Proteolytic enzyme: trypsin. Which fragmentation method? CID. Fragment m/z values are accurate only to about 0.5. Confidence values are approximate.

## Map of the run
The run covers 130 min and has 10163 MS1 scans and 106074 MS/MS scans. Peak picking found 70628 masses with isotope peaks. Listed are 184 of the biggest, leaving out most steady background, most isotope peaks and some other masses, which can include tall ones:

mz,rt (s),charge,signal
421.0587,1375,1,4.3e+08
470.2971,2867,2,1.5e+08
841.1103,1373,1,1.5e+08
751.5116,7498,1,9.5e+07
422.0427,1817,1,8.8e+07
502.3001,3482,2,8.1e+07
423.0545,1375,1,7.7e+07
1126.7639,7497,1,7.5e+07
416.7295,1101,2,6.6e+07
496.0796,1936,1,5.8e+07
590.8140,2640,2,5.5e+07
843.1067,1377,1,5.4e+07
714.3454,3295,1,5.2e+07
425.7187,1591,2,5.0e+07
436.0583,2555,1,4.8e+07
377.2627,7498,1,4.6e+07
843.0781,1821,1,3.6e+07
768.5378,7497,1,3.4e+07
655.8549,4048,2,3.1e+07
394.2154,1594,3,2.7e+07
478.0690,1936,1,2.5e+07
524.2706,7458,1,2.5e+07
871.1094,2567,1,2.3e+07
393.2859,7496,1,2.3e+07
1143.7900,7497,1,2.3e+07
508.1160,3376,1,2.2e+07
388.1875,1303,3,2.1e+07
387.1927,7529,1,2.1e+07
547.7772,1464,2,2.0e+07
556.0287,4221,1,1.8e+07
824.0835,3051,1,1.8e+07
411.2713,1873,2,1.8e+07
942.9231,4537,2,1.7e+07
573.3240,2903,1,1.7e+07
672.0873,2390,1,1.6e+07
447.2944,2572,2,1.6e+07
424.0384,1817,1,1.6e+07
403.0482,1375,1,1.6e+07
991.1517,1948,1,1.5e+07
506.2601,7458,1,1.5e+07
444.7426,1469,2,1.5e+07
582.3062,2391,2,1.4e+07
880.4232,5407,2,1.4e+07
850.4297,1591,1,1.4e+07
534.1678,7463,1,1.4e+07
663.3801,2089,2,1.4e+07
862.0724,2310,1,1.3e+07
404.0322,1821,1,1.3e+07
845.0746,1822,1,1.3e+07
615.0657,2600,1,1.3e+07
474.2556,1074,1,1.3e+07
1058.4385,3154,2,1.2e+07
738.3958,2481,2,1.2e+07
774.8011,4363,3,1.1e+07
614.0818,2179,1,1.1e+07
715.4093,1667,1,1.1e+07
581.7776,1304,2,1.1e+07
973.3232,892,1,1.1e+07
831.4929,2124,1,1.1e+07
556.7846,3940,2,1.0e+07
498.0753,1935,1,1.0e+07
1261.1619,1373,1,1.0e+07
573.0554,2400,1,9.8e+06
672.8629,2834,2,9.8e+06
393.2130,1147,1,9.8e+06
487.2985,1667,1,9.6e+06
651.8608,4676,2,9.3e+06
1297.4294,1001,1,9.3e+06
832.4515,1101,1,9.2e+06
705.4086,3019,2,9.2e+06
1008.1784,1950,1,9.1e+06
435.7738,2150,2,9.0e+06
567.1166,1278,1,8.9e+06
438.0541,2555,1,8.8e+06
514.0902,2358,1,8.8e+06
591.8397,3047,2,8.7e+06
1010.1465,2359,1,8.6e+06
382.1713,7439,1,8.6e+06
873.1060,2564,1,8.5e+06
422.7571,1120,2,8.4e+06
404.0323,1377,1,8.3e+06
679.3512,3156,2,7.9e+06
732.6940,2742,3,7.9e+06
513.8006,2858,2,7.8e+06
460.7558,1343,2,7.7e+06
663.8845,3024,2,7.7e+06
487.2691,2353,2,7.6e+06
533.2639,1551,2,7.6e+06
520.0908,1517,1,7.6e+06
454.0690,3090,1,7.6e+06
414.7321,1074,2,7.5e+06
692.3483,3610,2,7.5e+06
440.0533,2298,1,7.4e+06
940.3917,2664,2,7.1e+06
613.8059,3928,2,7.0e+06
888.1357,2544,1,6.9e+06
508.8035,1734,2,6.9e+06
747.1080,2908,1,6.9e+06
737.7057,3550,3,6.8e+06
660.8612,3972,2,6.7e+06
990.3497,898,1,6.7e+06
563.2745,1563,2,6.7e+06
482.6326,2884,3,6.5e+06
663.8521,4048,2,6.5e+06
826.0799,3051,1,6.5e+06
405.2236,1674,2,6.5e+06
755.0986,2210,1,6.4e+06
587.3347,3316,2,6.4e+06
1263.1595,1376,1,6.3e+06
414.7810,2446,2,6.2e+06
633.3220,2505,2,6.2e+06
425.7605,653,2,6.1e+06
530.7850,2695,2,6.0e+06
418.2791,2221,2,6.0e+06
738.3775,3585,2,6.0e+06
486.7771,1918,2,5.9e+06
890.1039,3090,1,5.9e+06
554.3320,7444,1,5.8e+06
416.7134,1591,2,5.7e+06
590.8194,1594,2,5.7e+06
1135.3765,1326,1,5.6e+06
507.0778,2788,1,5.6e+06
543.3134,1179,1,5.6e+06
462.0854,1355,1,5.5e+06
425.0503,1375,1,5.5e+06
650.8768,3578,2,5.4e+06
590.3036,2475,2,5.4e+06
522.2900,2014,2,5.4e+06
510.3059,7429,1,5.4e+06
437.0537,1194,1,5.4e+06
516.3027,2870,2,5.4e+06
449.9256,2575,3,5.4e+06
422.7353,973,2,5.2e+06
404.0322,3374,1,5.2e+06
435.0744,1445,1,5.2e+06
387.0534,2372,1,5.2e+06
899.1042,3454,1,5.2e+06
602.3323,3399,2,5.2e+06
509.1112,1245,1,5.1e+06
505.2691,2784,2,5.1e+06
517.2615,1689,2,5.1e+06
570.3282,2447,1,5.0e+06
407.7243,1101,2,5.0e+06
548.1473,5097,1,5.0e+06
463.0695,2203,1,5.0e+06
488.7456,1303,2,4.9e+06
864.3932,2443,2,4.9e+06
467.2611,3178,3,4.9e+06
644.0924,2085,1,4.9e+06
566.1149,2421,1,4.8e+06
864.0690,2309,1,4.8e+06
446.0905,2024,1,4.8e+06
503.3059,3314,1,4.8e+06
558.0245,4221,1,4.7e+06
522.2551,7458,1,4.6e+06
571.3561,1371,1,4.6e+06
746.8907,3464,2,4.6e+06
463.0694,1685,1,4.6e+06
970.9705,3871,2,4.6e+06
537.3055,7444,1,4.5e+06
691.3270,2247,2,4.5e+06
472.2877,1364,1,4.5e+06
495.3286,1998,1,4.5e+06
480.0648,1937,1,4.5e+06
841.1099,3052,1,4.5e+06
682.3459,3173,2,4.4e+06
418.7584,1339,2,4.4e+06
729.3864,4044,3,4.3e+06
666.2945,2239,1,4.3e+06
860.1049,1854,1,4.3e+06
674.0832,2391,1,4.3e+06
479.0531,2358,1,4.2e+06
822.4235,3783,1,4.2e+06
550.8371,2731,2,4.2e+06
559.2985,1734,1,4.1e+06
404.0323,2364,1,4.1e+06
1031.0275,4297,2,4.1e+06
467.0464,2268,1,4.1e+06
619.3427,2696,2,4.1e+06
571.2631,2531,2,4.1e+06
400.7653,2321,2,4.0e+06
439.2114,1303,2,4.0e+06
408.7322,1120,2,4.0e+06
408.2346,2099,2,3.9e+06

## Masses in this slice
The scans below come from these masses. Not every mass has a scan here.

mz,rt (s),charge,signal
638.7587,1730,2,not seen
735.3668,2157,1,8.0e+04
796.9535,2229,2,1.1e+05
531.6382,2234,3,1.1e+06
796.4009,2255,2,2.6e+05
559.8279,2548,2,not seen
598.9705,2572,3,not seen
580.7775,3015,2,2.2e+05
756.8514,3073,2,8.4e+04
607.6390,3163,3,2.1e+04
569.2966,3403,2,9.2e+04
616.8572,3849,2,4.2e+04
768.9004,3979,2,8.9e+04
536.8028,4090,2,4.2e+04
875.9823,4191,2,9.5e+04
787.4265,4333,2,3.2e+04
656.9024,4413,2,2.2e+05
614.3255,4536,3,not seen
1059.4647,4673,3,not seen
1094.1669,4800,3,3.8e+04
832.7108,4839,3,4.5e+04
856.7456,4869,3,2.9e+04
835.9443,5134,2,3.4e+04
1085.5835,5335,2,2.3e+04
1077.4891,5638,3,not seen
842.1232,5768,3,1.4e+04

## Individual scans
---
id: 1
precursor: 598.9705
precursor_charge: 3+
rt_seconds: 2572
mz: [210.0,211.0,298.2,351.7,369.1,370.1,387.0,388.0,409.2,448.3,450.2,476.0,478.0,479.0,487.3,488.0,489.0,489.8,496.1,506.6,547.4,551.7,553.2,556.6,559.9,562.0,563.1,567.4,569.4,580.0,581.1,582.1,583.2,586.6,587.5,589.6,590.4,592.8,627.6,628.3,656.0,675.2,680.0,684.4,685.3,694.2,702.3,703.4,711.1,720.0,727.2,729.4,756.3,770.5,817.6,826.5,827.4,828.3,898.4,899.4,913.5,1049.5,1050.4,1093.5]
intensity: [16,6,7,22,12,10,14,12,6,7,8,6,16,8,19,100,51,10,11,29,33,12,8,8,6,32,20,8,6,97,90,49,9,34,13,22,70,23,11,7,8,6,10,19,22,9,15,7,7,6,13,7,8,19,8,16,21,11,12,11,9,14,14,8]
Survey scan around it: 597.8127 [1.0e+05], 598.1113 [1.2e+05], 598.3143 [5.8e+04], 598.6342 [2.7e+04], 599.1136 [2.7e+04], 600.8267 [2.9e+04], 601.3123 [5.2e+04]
Candidate peptides:
1) AALTALAAHASDPTEAER (99%)
Fragment assignments: 351.7 -> y6++ | 409.2 -> y7++ | 487.3 -> y4-NH3+ | 488.0 -> y9++ | 547.4 -> b12++ | 551.7 -> y16+++ | 628.3 -> y12++ | 684.4 -> y13++ or y6-H2O+ | 685.3 -> y6-NH3+ | 702.3 -> y6+ | 703.4 -> y6+ isotope | 720.0 -> y14++ | 770.5 -> y15++ | 817.6 -> y7+ | 1093.5 -> b12+

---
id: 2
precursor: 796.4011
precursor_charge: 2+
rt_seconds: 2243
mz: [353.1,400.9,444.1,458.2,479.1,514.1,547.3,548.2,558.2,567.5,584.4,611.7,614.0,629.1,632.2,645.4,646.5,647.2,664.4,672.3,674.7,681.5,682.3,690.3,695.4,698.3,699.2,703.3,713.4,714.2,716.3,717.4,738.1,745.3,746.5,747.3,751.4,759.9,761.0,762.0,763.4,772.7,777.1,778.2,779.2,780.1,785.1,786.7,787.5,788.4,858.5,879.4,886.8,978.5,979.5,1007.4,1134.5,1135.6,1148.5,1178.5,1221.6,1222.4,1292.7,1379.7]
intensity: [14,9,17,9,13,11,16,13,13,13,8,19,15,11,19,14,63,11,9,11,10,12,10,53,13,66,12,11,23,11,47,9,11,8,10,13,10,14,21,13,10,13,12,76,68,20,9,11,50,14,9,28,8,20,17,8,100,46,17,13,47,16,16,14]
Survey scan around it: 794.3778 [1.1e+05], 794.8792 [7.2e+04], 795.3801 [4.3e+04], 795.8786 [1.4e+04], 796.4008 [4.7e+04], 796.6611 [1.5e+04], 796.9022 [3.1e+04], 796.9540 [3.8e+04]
Candidate peptides:
1) VLSASPSAYSANPEAK (99%)
Fragment assignments: 458.2 -> b5+ | 558.2 -> y5+ | 690.3 -> y14++ | 695.4 -> b8-H2O+ | 713.4 -> b8+ | 716.3 -> y7+ | 717.4 -> y7+ isotope | 787.5 -> p-H2O++ | 858.5 -> b9-H2O+ | 879.4 -> y8+ | 1134.5 -> y11+ | 1135.6 -> y11+ isotope | 1148.5 -> b12+ | 1221.6 -> y12+ | 1222.4 -> y12+ isotope | 1292.7 -> y13+ | 1379.7 -> y14+

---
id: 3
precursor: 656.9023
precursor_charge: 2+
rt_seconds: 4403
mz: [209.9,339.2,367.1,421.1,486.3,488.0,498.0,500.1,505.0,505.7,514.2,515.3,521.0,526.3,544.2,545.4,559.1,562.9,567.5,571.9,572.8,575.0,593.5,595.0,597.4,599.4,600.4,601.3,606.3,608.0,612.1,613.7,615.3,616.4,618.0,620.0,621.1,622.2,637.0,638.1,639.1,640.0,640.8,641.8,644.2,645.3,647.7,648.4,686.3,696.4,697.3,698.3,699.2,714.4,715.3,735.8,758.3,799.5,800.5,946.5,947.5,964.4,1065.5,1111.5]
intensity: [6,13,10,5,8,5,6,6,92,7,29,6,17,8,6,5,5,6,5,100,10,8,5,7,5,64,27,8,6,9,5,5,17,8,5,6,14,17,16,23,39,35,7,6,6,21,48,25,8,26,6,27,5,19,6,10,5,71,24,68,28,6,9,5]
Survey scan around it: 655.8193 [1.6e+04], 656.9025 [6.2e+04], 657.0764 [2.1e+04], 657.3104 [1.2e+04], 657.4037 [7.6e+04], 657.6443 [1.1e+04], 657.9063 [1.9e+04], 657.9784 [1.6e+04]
Candidate peptides:
1) LGPVFTVPILTR (99%)
Fragment assignments: 339.2 -> a4+ | 367.1 -> b4+ | 486.3 -> a5+ | 514.2 -> b5+ | 515.3 -> b5+ isotope | 571.9 -> y10++ | 597.4 -> b6-H2O+ | 599.4 -> y5+ | 615.3 -> b6+ | 616.4 -> b6+ isotope | 647.7 -> p-H2O++ | 696.4 -> b7-H2O+ | 697.3 -> b7-H2O+ isotope | 698.3 -> y6+ | 699.2 -> y6+ isotope | 714.4 -> b7+ | 715.3 -> b7+ isotope | 799.5 -> y7+ | 800.5 -> y7+ isotope | 946.5 -> y8+ | 947.5 -> y8+ isotope

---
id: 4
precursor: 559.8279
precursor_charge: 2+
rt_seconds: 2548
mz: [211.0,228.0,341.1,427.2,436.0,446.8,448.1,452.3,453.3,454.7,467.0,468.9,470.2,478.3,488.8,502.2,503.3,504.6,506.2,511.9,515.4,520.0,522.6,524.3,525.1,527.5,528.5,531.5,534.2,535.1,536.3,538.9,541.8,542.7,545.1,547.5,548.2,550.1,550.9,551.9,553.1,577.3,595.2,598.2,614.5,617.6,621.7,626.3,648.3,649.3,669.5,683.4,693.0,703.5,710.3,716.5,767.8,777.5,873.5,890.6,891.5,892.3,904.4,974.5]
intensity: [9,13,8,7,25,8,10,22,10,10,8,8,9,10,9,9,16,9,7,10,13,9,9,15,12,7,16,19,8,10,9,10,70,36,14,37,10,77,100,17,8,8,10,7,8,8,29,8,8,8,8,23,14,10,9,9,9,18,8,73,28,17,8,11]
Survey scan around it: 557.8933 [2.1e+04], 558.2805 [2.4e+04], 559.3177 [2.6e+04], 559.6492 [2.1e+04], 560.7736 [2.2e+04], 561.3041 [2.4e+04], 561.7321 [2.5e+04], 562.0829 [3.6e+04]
Candidate peptides:
1) VQLETVTLSK selected as M+1 (99%)
Fragment assignments: 211.0 -> b2-NH3+ | 228.0 -> b2+ | 341.1 -> b3+ | 448.1 -> y4+ | 452.3 -> b4-H2O+ | 470.2 -> b4+ | 547.5 -> y5+ | 550.1 -> p-H2O++ | 648.3 -> y6+ | 777.5 -> y7+ | 873.5 -> y8-NH3+ | 890.6 -> y8+ | 891.5 -> y8+ isotope

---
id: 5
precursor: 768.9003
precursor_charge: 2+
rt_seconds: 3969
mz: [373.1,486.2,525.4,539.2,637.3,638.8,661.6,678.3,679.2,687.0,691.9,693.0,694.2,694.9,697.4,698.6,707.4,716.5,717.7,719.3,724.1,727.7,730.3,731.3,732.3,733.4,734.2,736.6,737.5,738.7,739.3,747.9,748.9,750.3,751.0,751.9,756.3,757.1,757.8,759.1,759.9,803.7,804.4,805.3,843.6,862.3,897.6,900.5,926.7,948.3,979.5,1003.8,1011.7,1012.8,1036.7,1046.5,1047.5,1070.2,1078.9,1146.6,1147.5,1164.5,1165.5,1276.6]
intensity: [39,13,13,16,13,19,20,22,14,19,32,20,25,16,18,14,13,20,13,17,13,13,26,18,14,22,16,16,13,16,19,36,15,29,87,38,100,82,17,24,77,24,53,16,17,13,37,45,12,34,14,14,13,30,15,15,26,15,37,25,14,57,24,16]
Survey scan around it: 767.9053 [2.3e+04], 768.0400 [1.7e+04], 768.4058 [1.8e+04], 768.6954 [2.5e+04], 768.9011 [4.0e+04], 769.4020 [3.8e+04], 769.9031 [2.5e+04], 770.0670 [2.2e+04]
Candidate peptides:
1) LFTQFGIDEIPEK (99%)
Fragment assignments: 373.1 -> y3+ | 486.2 -> y4+ | 637.3 -> b5+ | 638.8 -> y11++ | 694.2 -> b6+ | 730.3 -> y6+ | 759.9 -> p-H2O++ | 900.5 -> y8+ | 1047.5 -> y9+ | 1146.6 -> b10-H2O+ | 1164.5 -> b10+ | 1165.5 -> b10+ isotope | 1276.6 -> y11+

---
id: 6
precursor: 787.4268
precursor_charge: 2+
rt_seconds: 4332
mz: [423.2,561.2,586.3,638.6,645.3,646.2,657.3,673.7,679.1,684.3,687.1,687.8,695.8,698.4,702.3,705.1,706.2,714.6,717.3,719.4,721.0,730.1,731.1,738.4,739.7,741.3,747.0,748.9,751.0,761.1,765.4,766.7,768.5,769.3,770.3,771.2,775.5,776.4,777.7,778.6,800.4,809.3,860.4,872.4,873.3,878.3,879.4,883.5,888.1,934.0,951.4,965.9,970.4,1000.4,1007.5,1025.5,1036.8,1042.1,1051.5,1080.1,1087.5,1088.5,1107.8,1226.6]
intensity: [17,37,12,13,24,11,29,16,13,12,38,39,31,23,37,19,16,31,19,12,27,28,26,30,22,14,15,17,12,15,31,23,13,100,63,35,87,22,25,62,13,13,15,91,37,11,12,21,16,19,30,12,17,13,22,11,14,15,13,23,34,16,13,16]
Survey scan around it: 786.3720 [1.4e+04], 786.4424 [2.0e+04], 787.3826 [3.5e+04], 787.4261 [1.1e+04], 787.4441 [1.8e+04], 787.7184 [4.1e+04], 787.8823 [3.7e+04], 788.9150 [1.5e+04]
Candidate peptides:
1) LFLLSQPDVDDLAK (99%)
Fragment assignments: 561.2 -> y5+ | 657.3 -> y12++ | 684.3 -> b6-H2O+ | 702.3 -> b6+ | 775.5 -> y7+ | 776.4 -> y7+ isotope | 778.6 -> p-H2O++ | 872.4 -> y8+ | 873.3 -> y8+ isotope | 1000.4 -> y9+ | 1087.5 -> y10+ | 1088.5 -> y10+ isotope | 1226.6 -> b11-NH3+

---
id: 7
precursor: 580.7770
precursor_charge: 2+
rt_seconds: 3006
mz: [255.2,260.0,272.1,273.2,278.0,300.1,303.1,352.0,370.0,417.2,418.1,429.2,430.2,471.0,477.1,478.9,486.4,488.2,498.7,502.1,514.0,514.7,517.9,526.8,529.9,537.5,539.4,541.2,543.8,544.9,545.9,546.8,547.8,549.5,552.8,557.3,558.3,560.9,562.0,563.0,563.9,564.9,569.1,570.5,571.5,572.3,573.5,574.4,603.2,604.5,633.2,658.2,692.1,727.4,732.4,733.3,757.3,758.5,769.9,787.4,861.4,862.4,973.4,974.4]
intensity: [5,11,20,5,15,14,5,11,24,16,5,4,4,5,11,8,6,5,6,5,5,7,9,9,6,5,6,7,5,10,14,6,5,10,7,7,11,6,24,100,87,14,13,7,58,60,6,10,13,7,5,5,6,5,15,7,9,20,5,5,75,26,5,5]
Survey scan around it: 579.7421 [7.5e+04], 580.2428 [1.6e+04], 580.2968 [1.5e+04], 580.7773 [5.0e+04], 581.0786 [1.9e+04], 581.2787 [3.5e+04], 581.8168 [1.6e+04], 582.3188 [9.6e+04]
Candidate peptides:
1) WIEEWNAGR (99%)
Fragment assignments: 272.1 -> a2+ | 300.1 -> b2+ | 303.1 -> y3+ | 417.2 -> y4+ | 418.1 -> y4+ isotope | 429.2 -> b3+ | 478.9 -> y8-H2O++ | 558.3 -> b4+ | 571.5 -> p-H2O++ | 603.2 -> y5+ | 732.4 -> y6+ | 733.3 -> y6+ isotope | 861.4 -> y7+ | 862.4 -> y7+ isotope

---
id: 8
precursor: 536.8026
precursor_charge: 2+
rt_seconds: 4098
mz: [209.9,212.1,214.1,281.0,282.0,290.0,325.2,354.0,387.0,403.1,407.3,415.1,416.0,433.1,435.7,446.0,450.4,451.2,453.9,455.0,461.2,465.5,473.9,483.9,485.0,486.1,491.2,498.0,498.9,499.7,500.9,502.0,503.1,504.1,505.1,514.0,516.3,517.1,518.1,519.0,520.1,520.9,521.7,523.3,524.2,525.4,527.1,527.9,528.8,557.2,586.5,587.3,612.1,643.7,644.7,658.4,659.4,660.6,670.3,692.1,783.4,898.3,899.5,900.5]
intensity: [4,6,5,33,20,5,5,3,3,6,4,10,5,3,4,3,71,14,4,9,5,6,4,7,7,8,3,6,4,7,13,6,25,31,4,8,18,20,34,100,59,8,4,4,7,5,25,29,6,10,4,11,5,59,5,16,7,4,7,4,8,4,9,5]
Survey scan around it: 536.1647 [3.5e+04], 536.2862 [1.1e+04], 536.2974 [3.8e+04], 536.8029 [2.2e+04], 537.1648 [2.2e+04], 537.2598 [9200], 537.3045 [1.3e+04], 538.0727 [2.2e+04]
Candidate peptides:
1) SDLVAALLDR (90%)
Fragment assignments: 290.0 -> y2+ | 403.1 -> y3+ | 415.1 -> b4+ | 435.7 -> y8++ | 486.1 -> b5+ | 516.3 -> y4+ | 527.9 -> p-H2O++ | 557.2 -> b6+ | 587.3 -> y5+ | 658.4 -> y6+ | 659.4 -> y6+ isotope | 670.3 -> b7+ | 783.4 -> b8+ | 898.3 -> b9+

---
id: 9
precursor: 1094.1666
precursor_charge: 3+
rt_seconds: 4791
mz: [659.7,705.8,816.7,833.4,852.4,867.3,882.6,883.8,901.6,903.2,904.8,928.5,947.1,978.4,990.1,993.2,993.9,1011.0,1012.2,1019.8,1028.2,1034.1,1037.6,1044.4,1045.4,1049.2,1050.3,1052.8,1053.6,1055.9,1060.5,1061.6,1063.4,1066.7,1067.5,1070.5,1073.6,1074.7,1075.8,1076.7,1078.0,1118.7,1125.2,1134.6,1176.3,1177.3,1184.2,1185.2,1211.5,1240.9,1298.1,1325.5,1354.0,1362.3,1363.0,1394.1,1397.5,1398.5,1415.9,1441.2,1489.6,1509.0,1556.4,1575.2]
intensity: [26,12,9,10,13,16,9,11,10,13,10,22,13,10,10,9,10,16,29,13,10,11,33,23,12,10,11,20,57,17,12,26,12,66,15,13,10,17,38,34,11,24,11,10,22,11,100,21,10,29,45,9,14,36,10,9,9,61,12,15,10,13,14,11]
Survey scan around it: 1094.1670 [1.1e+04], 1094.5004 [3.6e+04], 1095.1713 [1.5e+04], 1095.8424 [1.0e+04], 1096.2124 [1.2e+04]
Candidate peptides:
1) VANDSAENIMMNVSDEELYNLPTAEFAHR (90%)
Fragment assignments: 903.2 -> y15++ | 928.5 -> y8+ | 1037.6 -> y27+++ | 1118.7 -> y19++ | 1184.2 -> y20++ | 1240.9 -> y21++ | 1362.3 -> y23++ | 1397.5 -> y24++

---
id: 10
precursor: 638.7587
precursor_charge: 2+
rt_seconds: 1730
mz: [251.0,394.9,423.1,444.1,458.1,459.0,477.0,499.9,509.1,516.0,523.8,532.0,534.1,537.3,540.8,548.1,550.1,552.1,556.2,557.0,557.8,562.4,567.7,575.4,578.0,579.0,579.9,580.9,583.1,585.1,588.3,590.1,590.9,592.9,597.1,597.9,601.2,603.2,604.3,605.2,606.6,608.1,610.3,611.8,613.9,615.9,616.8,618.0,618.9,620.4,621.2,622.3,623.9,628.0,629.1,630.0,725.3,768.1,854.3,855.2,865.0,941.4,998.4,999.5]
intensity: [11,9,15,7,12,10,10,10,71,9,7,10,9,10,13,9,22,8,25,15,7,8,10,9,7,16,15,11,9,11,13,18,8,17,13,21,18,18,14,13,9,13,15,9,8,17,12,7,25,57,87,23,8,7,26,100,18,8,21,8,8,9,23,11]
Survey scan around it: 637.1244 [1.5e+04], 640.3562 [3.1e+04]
Candidate peptides:
1) DYGSEDTNGYR (99%)
Fragment assignments: 251.0 -> a2+ | 423.1 -> b4+ | 499.9 -> y9++ | 509.1 -> y4+ | 534.1 -> b5-H2O+ | 552.1 -> b5+ | 610.3 -> y5+ | 630.0 -> p-H2O++ | 725.3 -> y6+ | 854.3 -> y7+ | 855.2 -> y7+ isotope | 941.4 -> y8+ | 998.4 -> y9+ | 999.5 -> y9+ isotope

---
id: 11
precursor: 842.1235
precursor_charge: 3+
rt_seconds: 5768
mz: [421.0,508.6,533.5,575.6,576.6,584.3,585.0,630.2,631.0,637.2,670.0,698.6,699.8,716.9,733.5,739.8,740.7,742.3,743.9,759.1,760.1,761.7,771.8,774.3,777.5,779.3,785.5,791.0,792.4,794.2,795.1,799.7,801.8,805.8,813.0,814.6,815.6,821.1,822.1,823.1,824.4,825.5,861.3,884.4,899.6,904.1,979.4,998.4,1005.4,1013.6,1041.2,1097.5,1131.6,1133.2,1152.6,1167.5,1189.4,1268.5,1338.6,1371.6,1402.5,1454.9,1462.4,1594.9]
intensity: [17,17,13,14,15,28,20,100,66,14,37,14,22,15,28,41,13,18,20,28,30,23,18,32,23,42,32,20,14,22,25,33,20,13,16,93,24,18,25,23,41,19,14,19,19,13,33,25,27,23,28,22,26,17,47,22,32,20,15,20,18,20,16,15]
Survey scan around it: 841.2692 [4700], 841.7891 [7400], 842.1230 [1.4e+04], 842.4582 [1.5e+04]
Candidate peptides:
1) QLDELGDISTLADPGVVDQLIALK selected as M+1 (65%)
Fragment assignments: 670.0 -> y13++ | 813.0 -> b16++ | 884.4 -> b8+ | 899.6 -> y8+ | 998.4 -> y9+ | 1097.5 -> b21++ | 1152.6 -> y11+ | 1167.5 -> b11-H2O+ | 1189.4 -> b23++ | 1338.6 -> y13+ | 1371.6 -> b13+

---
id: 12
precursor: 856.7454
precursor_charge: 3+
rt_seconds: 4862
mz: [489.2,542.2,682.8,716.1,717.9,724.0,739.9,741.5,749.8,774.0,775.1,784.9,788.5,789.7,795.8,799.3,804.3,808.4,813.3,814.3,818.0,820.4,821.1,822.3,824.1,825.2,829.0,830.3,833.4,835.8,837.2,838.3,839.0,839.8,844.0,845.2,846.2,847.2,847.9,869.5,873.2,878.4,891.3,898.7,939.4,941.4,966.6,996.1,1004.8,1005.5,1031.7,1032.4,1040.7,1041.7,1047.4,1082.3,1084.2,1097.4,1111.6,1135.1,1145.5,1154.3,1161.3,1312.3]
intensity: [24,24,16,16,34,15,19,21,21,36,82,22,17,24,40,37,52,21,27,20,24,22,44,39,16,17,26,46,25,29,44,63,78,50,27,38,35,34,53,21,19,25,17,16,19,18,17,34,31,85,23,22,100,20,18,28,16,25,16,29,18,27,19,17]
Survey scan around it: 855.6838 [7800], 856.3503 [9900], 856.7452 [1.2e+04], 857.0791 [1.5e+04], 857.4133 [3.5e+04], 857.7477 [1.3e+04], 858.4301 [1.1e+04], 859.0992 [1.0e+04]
Candidate peptides:
1) SGASSVAPGVLC[+57.0215]ILDSYSGEELNSR (90%)
Fragment assignments: 489.2 -> y4+ or b6+ | 542.2 -> b7-H2O+ | 804.3 -> y7+ | 813.3 -> b10+ | 878.4 -> y15++ | 891.3 -> y8+ | 1004.8 -> y18++ | 1031.7 -> b21-H2O++ or y19-H2O++ | 1040.7 -> y19++ or b21++ | 1097.4 -> b22++ | 1154.3 -> b23++

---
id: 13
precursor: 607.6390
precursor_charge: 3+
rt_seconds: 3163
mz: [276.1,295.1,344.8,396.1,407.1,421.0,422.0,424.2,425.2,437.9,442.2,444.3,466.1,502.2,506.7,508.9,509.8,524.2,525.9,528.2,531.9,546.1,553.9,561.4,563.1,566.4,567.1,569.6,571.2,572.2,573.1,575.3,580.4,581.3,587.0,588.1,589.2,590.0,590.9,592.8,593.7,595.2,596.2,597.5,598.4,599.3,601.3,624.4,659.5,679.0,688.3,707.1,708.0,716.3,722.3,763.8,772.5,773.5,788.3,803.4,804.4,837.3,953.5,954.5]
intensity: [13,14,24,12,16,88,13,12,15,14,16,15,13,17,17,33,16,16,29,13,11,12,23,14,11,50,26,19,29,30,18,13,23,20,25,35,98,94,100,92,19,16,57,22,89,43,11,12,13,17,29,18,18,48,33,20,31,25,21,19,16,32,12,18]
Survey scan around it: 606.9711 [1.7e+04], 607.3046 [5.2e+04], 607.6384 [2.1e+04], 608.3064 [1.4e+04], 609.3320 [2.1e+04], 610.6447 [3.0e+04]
Candidate peptides:
1) KQLSAMLDEDPALMEK selected as M+2 (99%)
Fragment assignments: 276.1 -> y2+ | 344.8 -> y6++ | 407.1 -> y3+ | 444.3 -> b8++ | 502.2 -> y4-H2O+ | 508.9 -> b9++ | 524.2 -> y9++ | 528.2 -> b5+ | 566.4 -> b10++ | 659.5 -> b6+ | 688.3 -> y6+ | 707.1 -> b13++ | 772.5 -> b7+ or b14++ | 803.4 -> y7+ | 837.3 -> b15++

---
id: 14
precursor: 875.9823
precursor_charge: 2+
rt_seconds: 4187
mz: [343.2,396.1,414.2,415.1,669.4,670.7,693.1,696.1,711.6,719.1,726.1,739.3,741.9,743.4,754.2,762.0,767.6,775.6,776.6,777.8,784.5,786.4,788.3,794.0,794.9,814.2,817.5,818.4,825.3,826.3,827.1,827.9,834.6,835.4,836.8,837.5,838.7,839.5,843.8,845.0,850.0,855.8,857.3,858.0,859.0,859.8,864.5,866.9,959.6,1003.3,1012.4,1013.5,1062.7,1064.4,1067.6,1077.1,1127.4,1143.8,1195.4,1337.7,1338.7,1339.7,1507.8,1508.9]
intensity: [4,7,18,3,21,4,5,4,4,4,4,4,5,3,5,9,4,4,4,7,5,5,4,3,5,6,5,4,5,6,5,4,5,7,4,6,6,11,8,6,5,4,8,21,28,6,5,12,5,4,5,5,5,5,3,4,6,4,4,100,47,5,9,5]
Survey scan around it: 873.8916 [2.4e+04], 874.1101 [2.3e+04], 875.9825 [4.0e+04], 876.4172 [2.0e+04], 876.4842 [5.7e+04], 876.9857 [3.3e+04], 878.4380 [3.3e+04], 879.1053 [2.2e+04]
Candidate peptides:
1) TAAGIPLDLDGDVVAVPK (99%)
Fragment assignments: 343.2 -> y3+ | 414.2 -> b5+ or y4+ | 669.4 -> y13++ | 726.1 -> y14++ | 739.3 -> b8+ | 784.5 -> y8+ | 866.9 -> p-H2O++ | 1012.4 -> y10+ | 1127.4 -> y11+ | 1337.7 -> y13+ | 1338.7 -> y13+ isotope | 1507.8 -> y15+ or b16+

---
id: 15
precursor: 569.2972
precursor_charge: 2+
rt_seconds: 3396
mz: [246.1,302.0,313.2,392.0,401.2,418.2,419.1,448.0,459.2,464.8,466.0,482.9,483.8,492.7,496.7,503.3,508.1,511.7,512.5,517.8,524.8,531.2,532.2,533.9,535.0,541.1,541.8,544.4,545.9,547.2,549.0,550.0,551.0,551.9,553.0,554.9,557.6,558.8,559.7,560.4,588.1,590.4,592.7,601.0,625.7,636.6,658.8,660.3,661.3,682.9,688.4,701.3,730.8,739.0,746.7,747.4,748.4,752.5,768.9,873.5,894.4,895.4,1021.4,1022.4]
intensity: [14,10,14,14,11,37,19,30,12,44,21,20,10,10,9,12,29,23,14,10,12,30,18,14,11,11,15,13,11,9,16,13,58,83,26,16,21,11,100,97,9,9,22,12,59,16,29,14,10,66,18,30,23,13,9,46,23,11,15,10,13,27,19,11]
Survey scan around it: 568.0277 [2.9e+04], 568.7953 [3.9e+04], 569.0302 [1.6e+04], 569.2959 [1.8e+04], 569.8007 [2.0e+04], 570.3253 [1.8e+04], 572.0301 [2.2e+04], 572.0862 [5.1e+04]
Candidate peptides:
1) ELFSELGDVK selected as M+1 (99%)
Fragment assignments: 246.1 -> y2+ | 401.2 -> y4-NH3+ | 418.2 -> y4+ | 448.0 -> y8++ | 459.2 -> b4-H2O+ | 531.2 -> y5+ | 559.7 -> p-H2O++ | 660.3 -> y6+ | 701.3 -> b6-H2O+ | 747.4 -> y7+ | 748.4 -> y7+ isotope | 894.4 -> y8+

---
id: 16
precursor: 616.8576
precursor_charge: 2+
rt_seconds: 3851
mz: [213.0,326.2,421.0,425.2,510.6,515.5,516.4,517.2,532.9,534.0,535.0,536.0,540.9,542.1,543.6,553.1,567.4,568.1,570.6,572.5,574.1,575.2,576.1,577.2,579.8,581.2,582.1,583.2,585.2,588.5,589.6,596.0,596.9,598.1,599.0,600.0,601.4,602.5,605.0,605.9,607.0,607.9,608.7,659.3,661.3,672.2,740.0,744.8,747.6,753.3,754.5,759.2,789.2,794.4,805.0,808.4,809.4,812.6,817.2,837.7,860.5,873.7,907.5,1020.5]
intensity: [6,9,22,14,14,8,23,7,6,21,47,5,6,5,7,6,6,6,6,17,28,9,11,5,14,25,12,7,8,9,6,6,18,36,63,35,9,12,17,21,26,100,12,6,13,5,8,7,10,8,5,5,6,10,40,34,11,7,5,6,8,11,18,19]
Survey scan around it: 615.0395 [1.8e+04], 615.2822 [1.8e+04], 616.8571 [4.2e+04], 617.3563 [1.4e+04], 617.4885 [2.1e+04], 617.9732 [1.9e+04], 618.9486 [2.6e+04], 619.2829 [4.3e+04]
Candidate peptides:
1) IVLVFSPGC[+57.0215]LK (75%)
Fragment assignments: 213.0 -> b2+ | 326.2 -> b3+ | 425.2 -> b4+ | 572.5 -> b5+ | 607.9 -> p-H2O++ | 659.3 -> b6+ | 661.3 -> y6+ | 808.4 -> y7+ | 809.4 -> y7+ isotope | 907.5 -> y8+ | 1020.5 -> y9+

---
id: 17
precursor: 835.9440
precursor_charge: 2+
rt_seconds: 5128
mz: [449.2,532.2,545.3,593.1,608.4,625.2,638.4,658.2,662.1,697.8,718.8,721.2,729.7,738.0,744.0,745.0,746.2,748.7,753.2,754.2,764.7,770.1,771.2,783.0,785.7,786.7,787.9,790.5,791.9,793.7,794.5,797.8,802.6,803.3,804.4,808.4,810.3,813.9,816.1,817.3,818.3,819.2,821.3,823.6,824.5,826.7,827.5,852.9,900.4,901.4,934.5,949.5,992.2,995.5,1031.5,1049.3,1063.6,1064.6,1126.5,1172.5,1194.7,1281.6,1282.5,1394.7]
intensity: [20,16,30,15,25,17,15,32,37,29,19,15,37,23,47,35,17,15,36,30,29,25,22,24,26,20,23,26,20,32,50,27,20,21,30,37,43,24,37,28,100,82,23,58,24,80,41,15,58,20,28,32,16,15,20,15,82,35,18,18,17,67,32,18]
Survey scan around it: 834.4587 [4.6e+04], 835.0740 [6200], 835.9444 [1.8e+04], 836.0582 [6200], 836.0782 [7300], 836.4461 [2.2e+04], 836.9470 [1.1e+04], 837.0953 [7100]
Candidate peptides:
1) YLLSMYGNALGDLLK (99%)
Fragment assignments: 449.2 -> a4+ | 532.2 -> y10++ | 545.3 -> y5+ | 608.4 -> b5+ | 658.2 -> y6+ | 697.8 -> y13++ | 729.7 -> y7+ | 826.7 -> p-H2O++ | 900.4 -> y9+ | 901.4 -> y9+ isotope | 995.5 -> b9-H2O+ | 1063.6 -> y10+ | 1064.6 -> y10+ isotope | 1126.5 -> b10+ | 1194.7 -> y11+ | 1281.6 -> y12+ | 1282.5 -> y12+ isotope | 1394.7 -> y13+

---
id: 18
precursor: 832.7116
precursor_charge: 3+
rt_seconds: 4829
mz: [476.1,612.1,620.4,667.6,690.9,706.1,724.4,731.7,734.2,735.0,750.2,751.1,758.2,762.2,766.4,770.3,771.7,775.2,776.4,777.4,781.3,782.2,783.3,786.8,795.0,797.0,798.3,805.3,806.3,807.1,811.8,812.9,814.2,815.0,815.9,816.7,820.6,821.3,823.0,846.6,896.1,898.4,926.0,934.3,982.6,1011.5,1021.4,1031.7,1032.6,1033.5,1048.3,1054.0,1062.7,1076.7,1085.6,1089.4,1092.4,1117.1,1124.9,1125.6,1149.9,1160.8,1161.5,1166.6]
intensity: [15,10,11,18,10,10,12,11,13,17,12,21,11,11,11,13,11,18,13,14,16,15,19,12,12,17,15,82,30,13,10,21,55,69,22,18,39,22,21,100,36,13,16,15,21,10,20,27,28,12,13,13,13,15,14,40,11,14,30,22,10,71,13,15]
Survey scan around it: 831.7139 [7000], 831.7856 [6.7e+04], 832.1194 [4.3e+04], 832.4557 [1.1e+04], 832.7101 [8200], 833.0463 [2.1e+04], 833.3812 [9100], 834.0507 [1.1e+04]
Candidate peptides:
1) YYDTYVPFLLEASNDDNSDVR (99%)
Fragment assignments: 476.1 -> y4+ | 724.4 -> y13++ | 805.3 -> b6+ | 806.3 -> b6+ isotope | 820.6 -> y7+ | 846.6 -> y15++ | 896.1 -> y16++ | 934.3 -> y8+ | 1021.4 -> y9+ | 1085.6 -> y19++ | 1092.4 -> y10+

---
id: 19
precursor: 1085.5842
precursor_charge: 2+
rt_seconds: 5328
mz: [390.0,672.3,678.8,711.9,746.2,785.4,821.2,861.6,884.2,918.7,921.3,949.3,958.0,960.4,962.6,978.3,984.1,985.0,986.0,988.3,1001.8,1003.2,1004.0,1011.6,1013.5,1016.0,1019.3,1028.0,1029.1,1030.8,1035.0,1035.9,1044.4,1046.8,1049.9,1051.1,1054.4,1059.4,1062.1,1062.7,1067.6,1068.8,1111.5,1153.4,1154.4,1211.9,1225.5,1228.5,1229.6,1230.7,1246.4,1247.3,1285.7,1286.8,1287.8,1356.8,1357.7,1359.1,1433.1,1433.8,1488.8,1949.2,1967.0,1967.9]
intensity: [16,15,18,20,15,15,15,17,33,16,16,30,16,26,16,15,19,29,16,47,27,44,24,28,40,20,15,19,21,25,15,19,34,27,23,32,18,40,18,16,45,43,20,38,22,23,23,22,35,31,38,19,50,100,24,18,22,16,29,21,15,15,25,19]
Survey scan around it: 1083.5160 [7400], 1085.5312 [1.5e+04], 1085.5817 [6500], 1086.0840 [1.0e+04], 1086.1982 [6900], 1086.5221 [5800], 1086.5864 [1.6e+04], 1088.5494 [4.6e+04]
Candidate peptides:
1) ALATEVEGLNIADDVTQLIGK (50%)
Fragment assignments: 884.2 -> b9+ | 958.0 -> y18++ | 988.3 -> y9+ | 1049.9 -> y20++ | 1059.4 -> y10+ | 1111.5 -> b11+ | 1286.8 -> y12+ | 1287.8 -> y12+ isotope | 1967.0 -> b19+ | 1967.9 -> b19+ isotope

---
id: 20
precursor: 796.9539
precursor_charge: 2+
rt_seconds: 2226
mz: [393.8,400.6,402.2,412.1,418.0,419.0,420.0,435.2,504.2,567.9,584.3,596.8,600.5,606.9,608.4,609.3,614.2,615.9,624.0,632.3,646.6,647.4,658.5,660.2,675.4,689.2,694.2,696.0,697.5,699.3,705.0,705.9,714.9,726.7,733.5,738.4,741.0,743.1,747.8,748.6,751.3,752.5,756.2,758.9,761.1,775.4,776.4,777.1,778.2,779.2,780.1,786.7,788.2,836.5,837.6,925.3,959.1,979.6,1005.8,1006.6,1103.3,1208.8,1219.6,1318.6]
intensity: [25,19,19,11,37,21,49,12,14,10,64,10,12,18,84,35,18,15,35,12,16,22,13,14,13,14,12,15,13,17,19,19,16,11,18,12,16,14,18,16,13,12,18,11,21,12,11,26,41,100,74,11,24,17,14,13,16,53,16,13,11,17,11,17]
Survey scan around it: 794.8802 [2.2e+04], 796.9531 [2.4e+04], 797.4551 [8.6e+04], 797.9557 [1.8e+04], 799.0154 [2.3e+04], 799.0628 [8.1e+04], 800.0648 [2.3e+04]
Candidate peptides:
1) AIEANDGKPLPLVQK (98%)
Fragment assignments: 584.3 -> y5+ | 614.2 -> b6+ | 697.5 -> y6+ | 705.0 -> y13++ | 788.2 -> p-H2O++ | 979.6 -> y9+ | 1208.8 -> y11+ | 1219.6 -> b12+ | 1318.6 -> b13+

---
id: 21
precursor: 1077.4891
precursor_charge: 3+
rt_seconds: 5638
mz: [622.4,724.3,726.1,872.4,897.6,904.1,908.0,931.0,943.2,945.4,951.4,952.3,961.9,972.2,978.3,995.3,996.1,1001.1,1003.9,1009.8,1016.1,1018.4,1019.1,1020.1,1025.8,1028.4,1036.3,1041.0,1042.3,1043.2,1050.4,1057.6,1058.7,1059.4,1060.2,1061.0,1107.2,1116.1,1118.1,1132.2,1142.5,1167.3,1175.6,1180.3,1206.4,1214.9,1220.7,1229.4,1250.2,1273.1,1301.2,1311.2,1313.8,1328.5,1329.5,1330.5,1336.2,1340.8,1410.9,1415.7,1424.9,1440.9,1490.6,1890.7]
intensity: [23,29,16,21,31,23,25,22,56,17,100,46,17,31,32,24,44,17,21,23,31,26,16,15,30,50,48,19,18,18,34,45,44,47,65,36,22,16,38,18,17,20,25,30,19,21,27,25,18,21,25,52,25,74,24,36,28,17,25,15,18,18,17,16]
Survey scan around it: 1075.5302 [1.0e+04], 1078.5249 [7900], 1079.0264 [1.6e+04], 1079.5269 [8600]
Candidate peptides:
1) EVEDSELADVAAVSAGNNYEIGNM[+15.9949]IADAMSK selected as M+1 (70%)
2) EVEDSELADVAAVSAGNNYEIGNMIADAM[+15.9949]SK selected as M+1 (20%)
The site of the modification is ambiguous.
Fragment assignments for the leading candidate: 622.4 -> y6+ | 872.4 -> y16++ | 908.0 -> y17++ | 951.4 -> y18++ | 1001.1 -> y19++ | 1036.3 -> y20++ | 1214.9 -> y24++ | 1229.4 -> b12+ | 1328.5 -> b13+ | 1329.5 -> b13+ isotope | 1415.7 -> b14+

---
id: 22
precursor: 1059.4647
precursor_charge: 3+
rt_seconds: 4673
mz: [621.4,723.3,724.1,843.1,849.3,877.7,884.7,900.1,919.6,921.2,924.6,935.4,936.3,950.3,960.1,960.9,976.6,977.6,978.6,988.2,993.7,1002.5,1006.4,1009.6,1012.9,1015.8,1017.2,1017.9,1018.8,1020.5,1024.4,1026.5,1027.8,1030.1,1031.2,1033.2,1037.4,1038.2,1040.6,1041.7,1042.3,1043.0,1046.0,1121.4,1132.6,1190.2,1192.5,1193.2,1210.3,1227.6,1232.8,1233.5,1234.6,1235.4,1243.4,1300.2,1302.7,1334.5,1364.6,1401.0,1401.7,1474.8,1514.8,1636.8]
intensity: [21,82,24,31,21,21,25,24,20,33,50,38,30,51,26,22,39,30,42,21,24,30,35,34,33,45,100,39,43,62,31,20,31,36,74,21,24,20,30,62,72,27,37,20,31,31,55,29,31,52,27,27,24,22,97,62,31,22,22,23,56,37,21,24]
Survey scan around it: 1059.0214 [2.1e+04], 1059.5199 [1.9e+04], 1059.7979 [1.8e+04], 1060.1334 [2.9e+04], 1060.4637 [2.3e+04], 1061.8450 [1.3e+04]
Candidate peptides:
1) MPFSDNTFDAVYAIEATC[+57.0215]HAPDPVGC[+57.0215]YK (90%)
Fragment assignments: 723.3 -> y6+ | 724.1 -> y6+ isotope | 935.4 -> y8+ | 976.6 -> y17++ | 1006.4 -> y9+ | 1015.8 -> y27+++ | 1017.9 -> b18++ | 1037.4 -> b9-H2O+ | 1038.2 -> b9-H2O+ isotope | 1121.4 -> b20++ | 1192.5 -> y21++ | 1227.6 -> b22++ | 1243.4 -> y22++ | 1300.2 -> y23++ | 1401.0 -> y25++ | 1474.8 -> y26++

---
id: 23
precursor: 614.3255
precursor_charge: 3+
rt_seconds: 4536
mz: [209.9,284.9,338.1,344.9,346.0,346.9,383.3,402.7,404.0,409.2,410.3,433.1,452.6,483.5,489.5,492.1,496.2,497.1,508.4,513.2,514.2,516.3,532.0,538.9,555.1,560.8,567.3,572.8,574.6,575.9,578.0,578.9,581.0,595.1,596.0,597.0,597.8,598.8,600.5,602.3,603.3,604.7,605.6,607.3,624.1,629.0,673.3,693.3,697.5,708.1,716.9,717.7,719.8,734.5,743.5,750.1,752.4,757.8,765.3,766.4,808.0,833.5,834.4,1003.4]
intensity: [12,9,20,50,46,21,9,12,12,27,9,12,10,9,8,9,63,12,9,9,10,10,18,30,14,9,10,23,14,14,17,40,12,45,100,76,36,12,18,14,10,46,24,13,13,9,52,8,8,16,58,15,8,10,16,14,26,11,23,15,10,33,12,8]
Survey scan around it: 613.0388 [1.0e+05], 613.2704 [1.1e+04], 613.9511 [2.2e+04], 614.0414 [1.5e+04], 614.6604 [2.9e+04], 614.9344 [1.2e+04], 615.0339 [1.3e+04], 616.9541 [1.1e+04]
Candidate peptides:
1) DKPYC[+57.0215]SLLVGLVSAYR (99%)
Fragment assignments: 338.1 -> y2+ | 383.3 -> y7++ | 409.2 -> y3+ | 410.3 -> y3+ isotope | 489.5 -> y9++ or b8++ | 496.2 -> y4+ | 497.1 -> y4+ isotope | 538.9 -> b9++ | 567.3 -> b10++ | 595.1 -> y5+ | 673.3 -> b12++ | 716.9 -> b13++ | 743.5 -> b14-H2O++ | 752.4 -> b14++ | 765.3 -> y7+

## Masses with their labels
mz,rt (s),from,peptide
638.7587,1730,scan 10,DYGSEDTNGYR
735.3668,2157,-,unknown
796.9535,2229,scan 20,AIEANDGKPLPLVQK
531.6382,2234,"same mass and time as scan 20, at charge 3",AIEANDGKPLPLVQK
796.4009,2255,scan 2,VLSASPSAYSANPEAK
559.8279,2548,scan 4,VQLETVTLSK selected as M+1
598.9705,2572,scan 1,AALTALAAHASDPTEAER
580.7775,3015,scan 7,WIEEWNAGR
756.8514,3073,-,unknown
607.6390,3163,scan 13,KQLSAMLDEDPALMEK selected as M+2
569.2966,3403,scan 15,ELFSELGDVK selected as M+1
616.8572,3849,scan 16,IVLVFSPGC[+57.0215]LK (uncertain)
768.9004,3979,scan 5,LFTQFGIDEIPEK
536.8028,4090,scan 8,SDLVAALLDR
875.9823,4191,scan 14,TAAGIPLDLDGDVVAVPK
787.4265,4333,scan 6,LFLLSQPDVDDLAK
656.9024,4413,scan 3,LGPVFTVPILTR
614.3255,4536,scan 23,DKPYC[+57.0215]SLLVGLVSAYR
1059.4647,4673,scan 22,MPFSDNTFDAVYAIEATC[+57.0215]HAPDPVGC[+57.0215]YK
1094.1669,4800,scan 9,VANDSAENIMMNVSDEELYNLPTAEFAHR
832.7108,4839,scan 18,YYDTYVPFLLEASNDDNSDVR
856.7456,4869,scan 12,SGASSVAPGVLC[+57.0215]ILDSYSGEELNSR
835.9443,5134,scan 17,YLLSMYGNALGDLLK
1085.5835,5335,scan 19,ALATEVEGLNIADDVTQLIGK (only a guess)
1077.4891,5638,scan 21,EVEDSELADVAAVSAGNNYEIGNM[+15.9949]IADAMSK selected as M+1 (site uncertain)
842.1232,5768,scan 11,QLDELGDISTLADPGVVDQLIALK selected as M+1 (uncertain)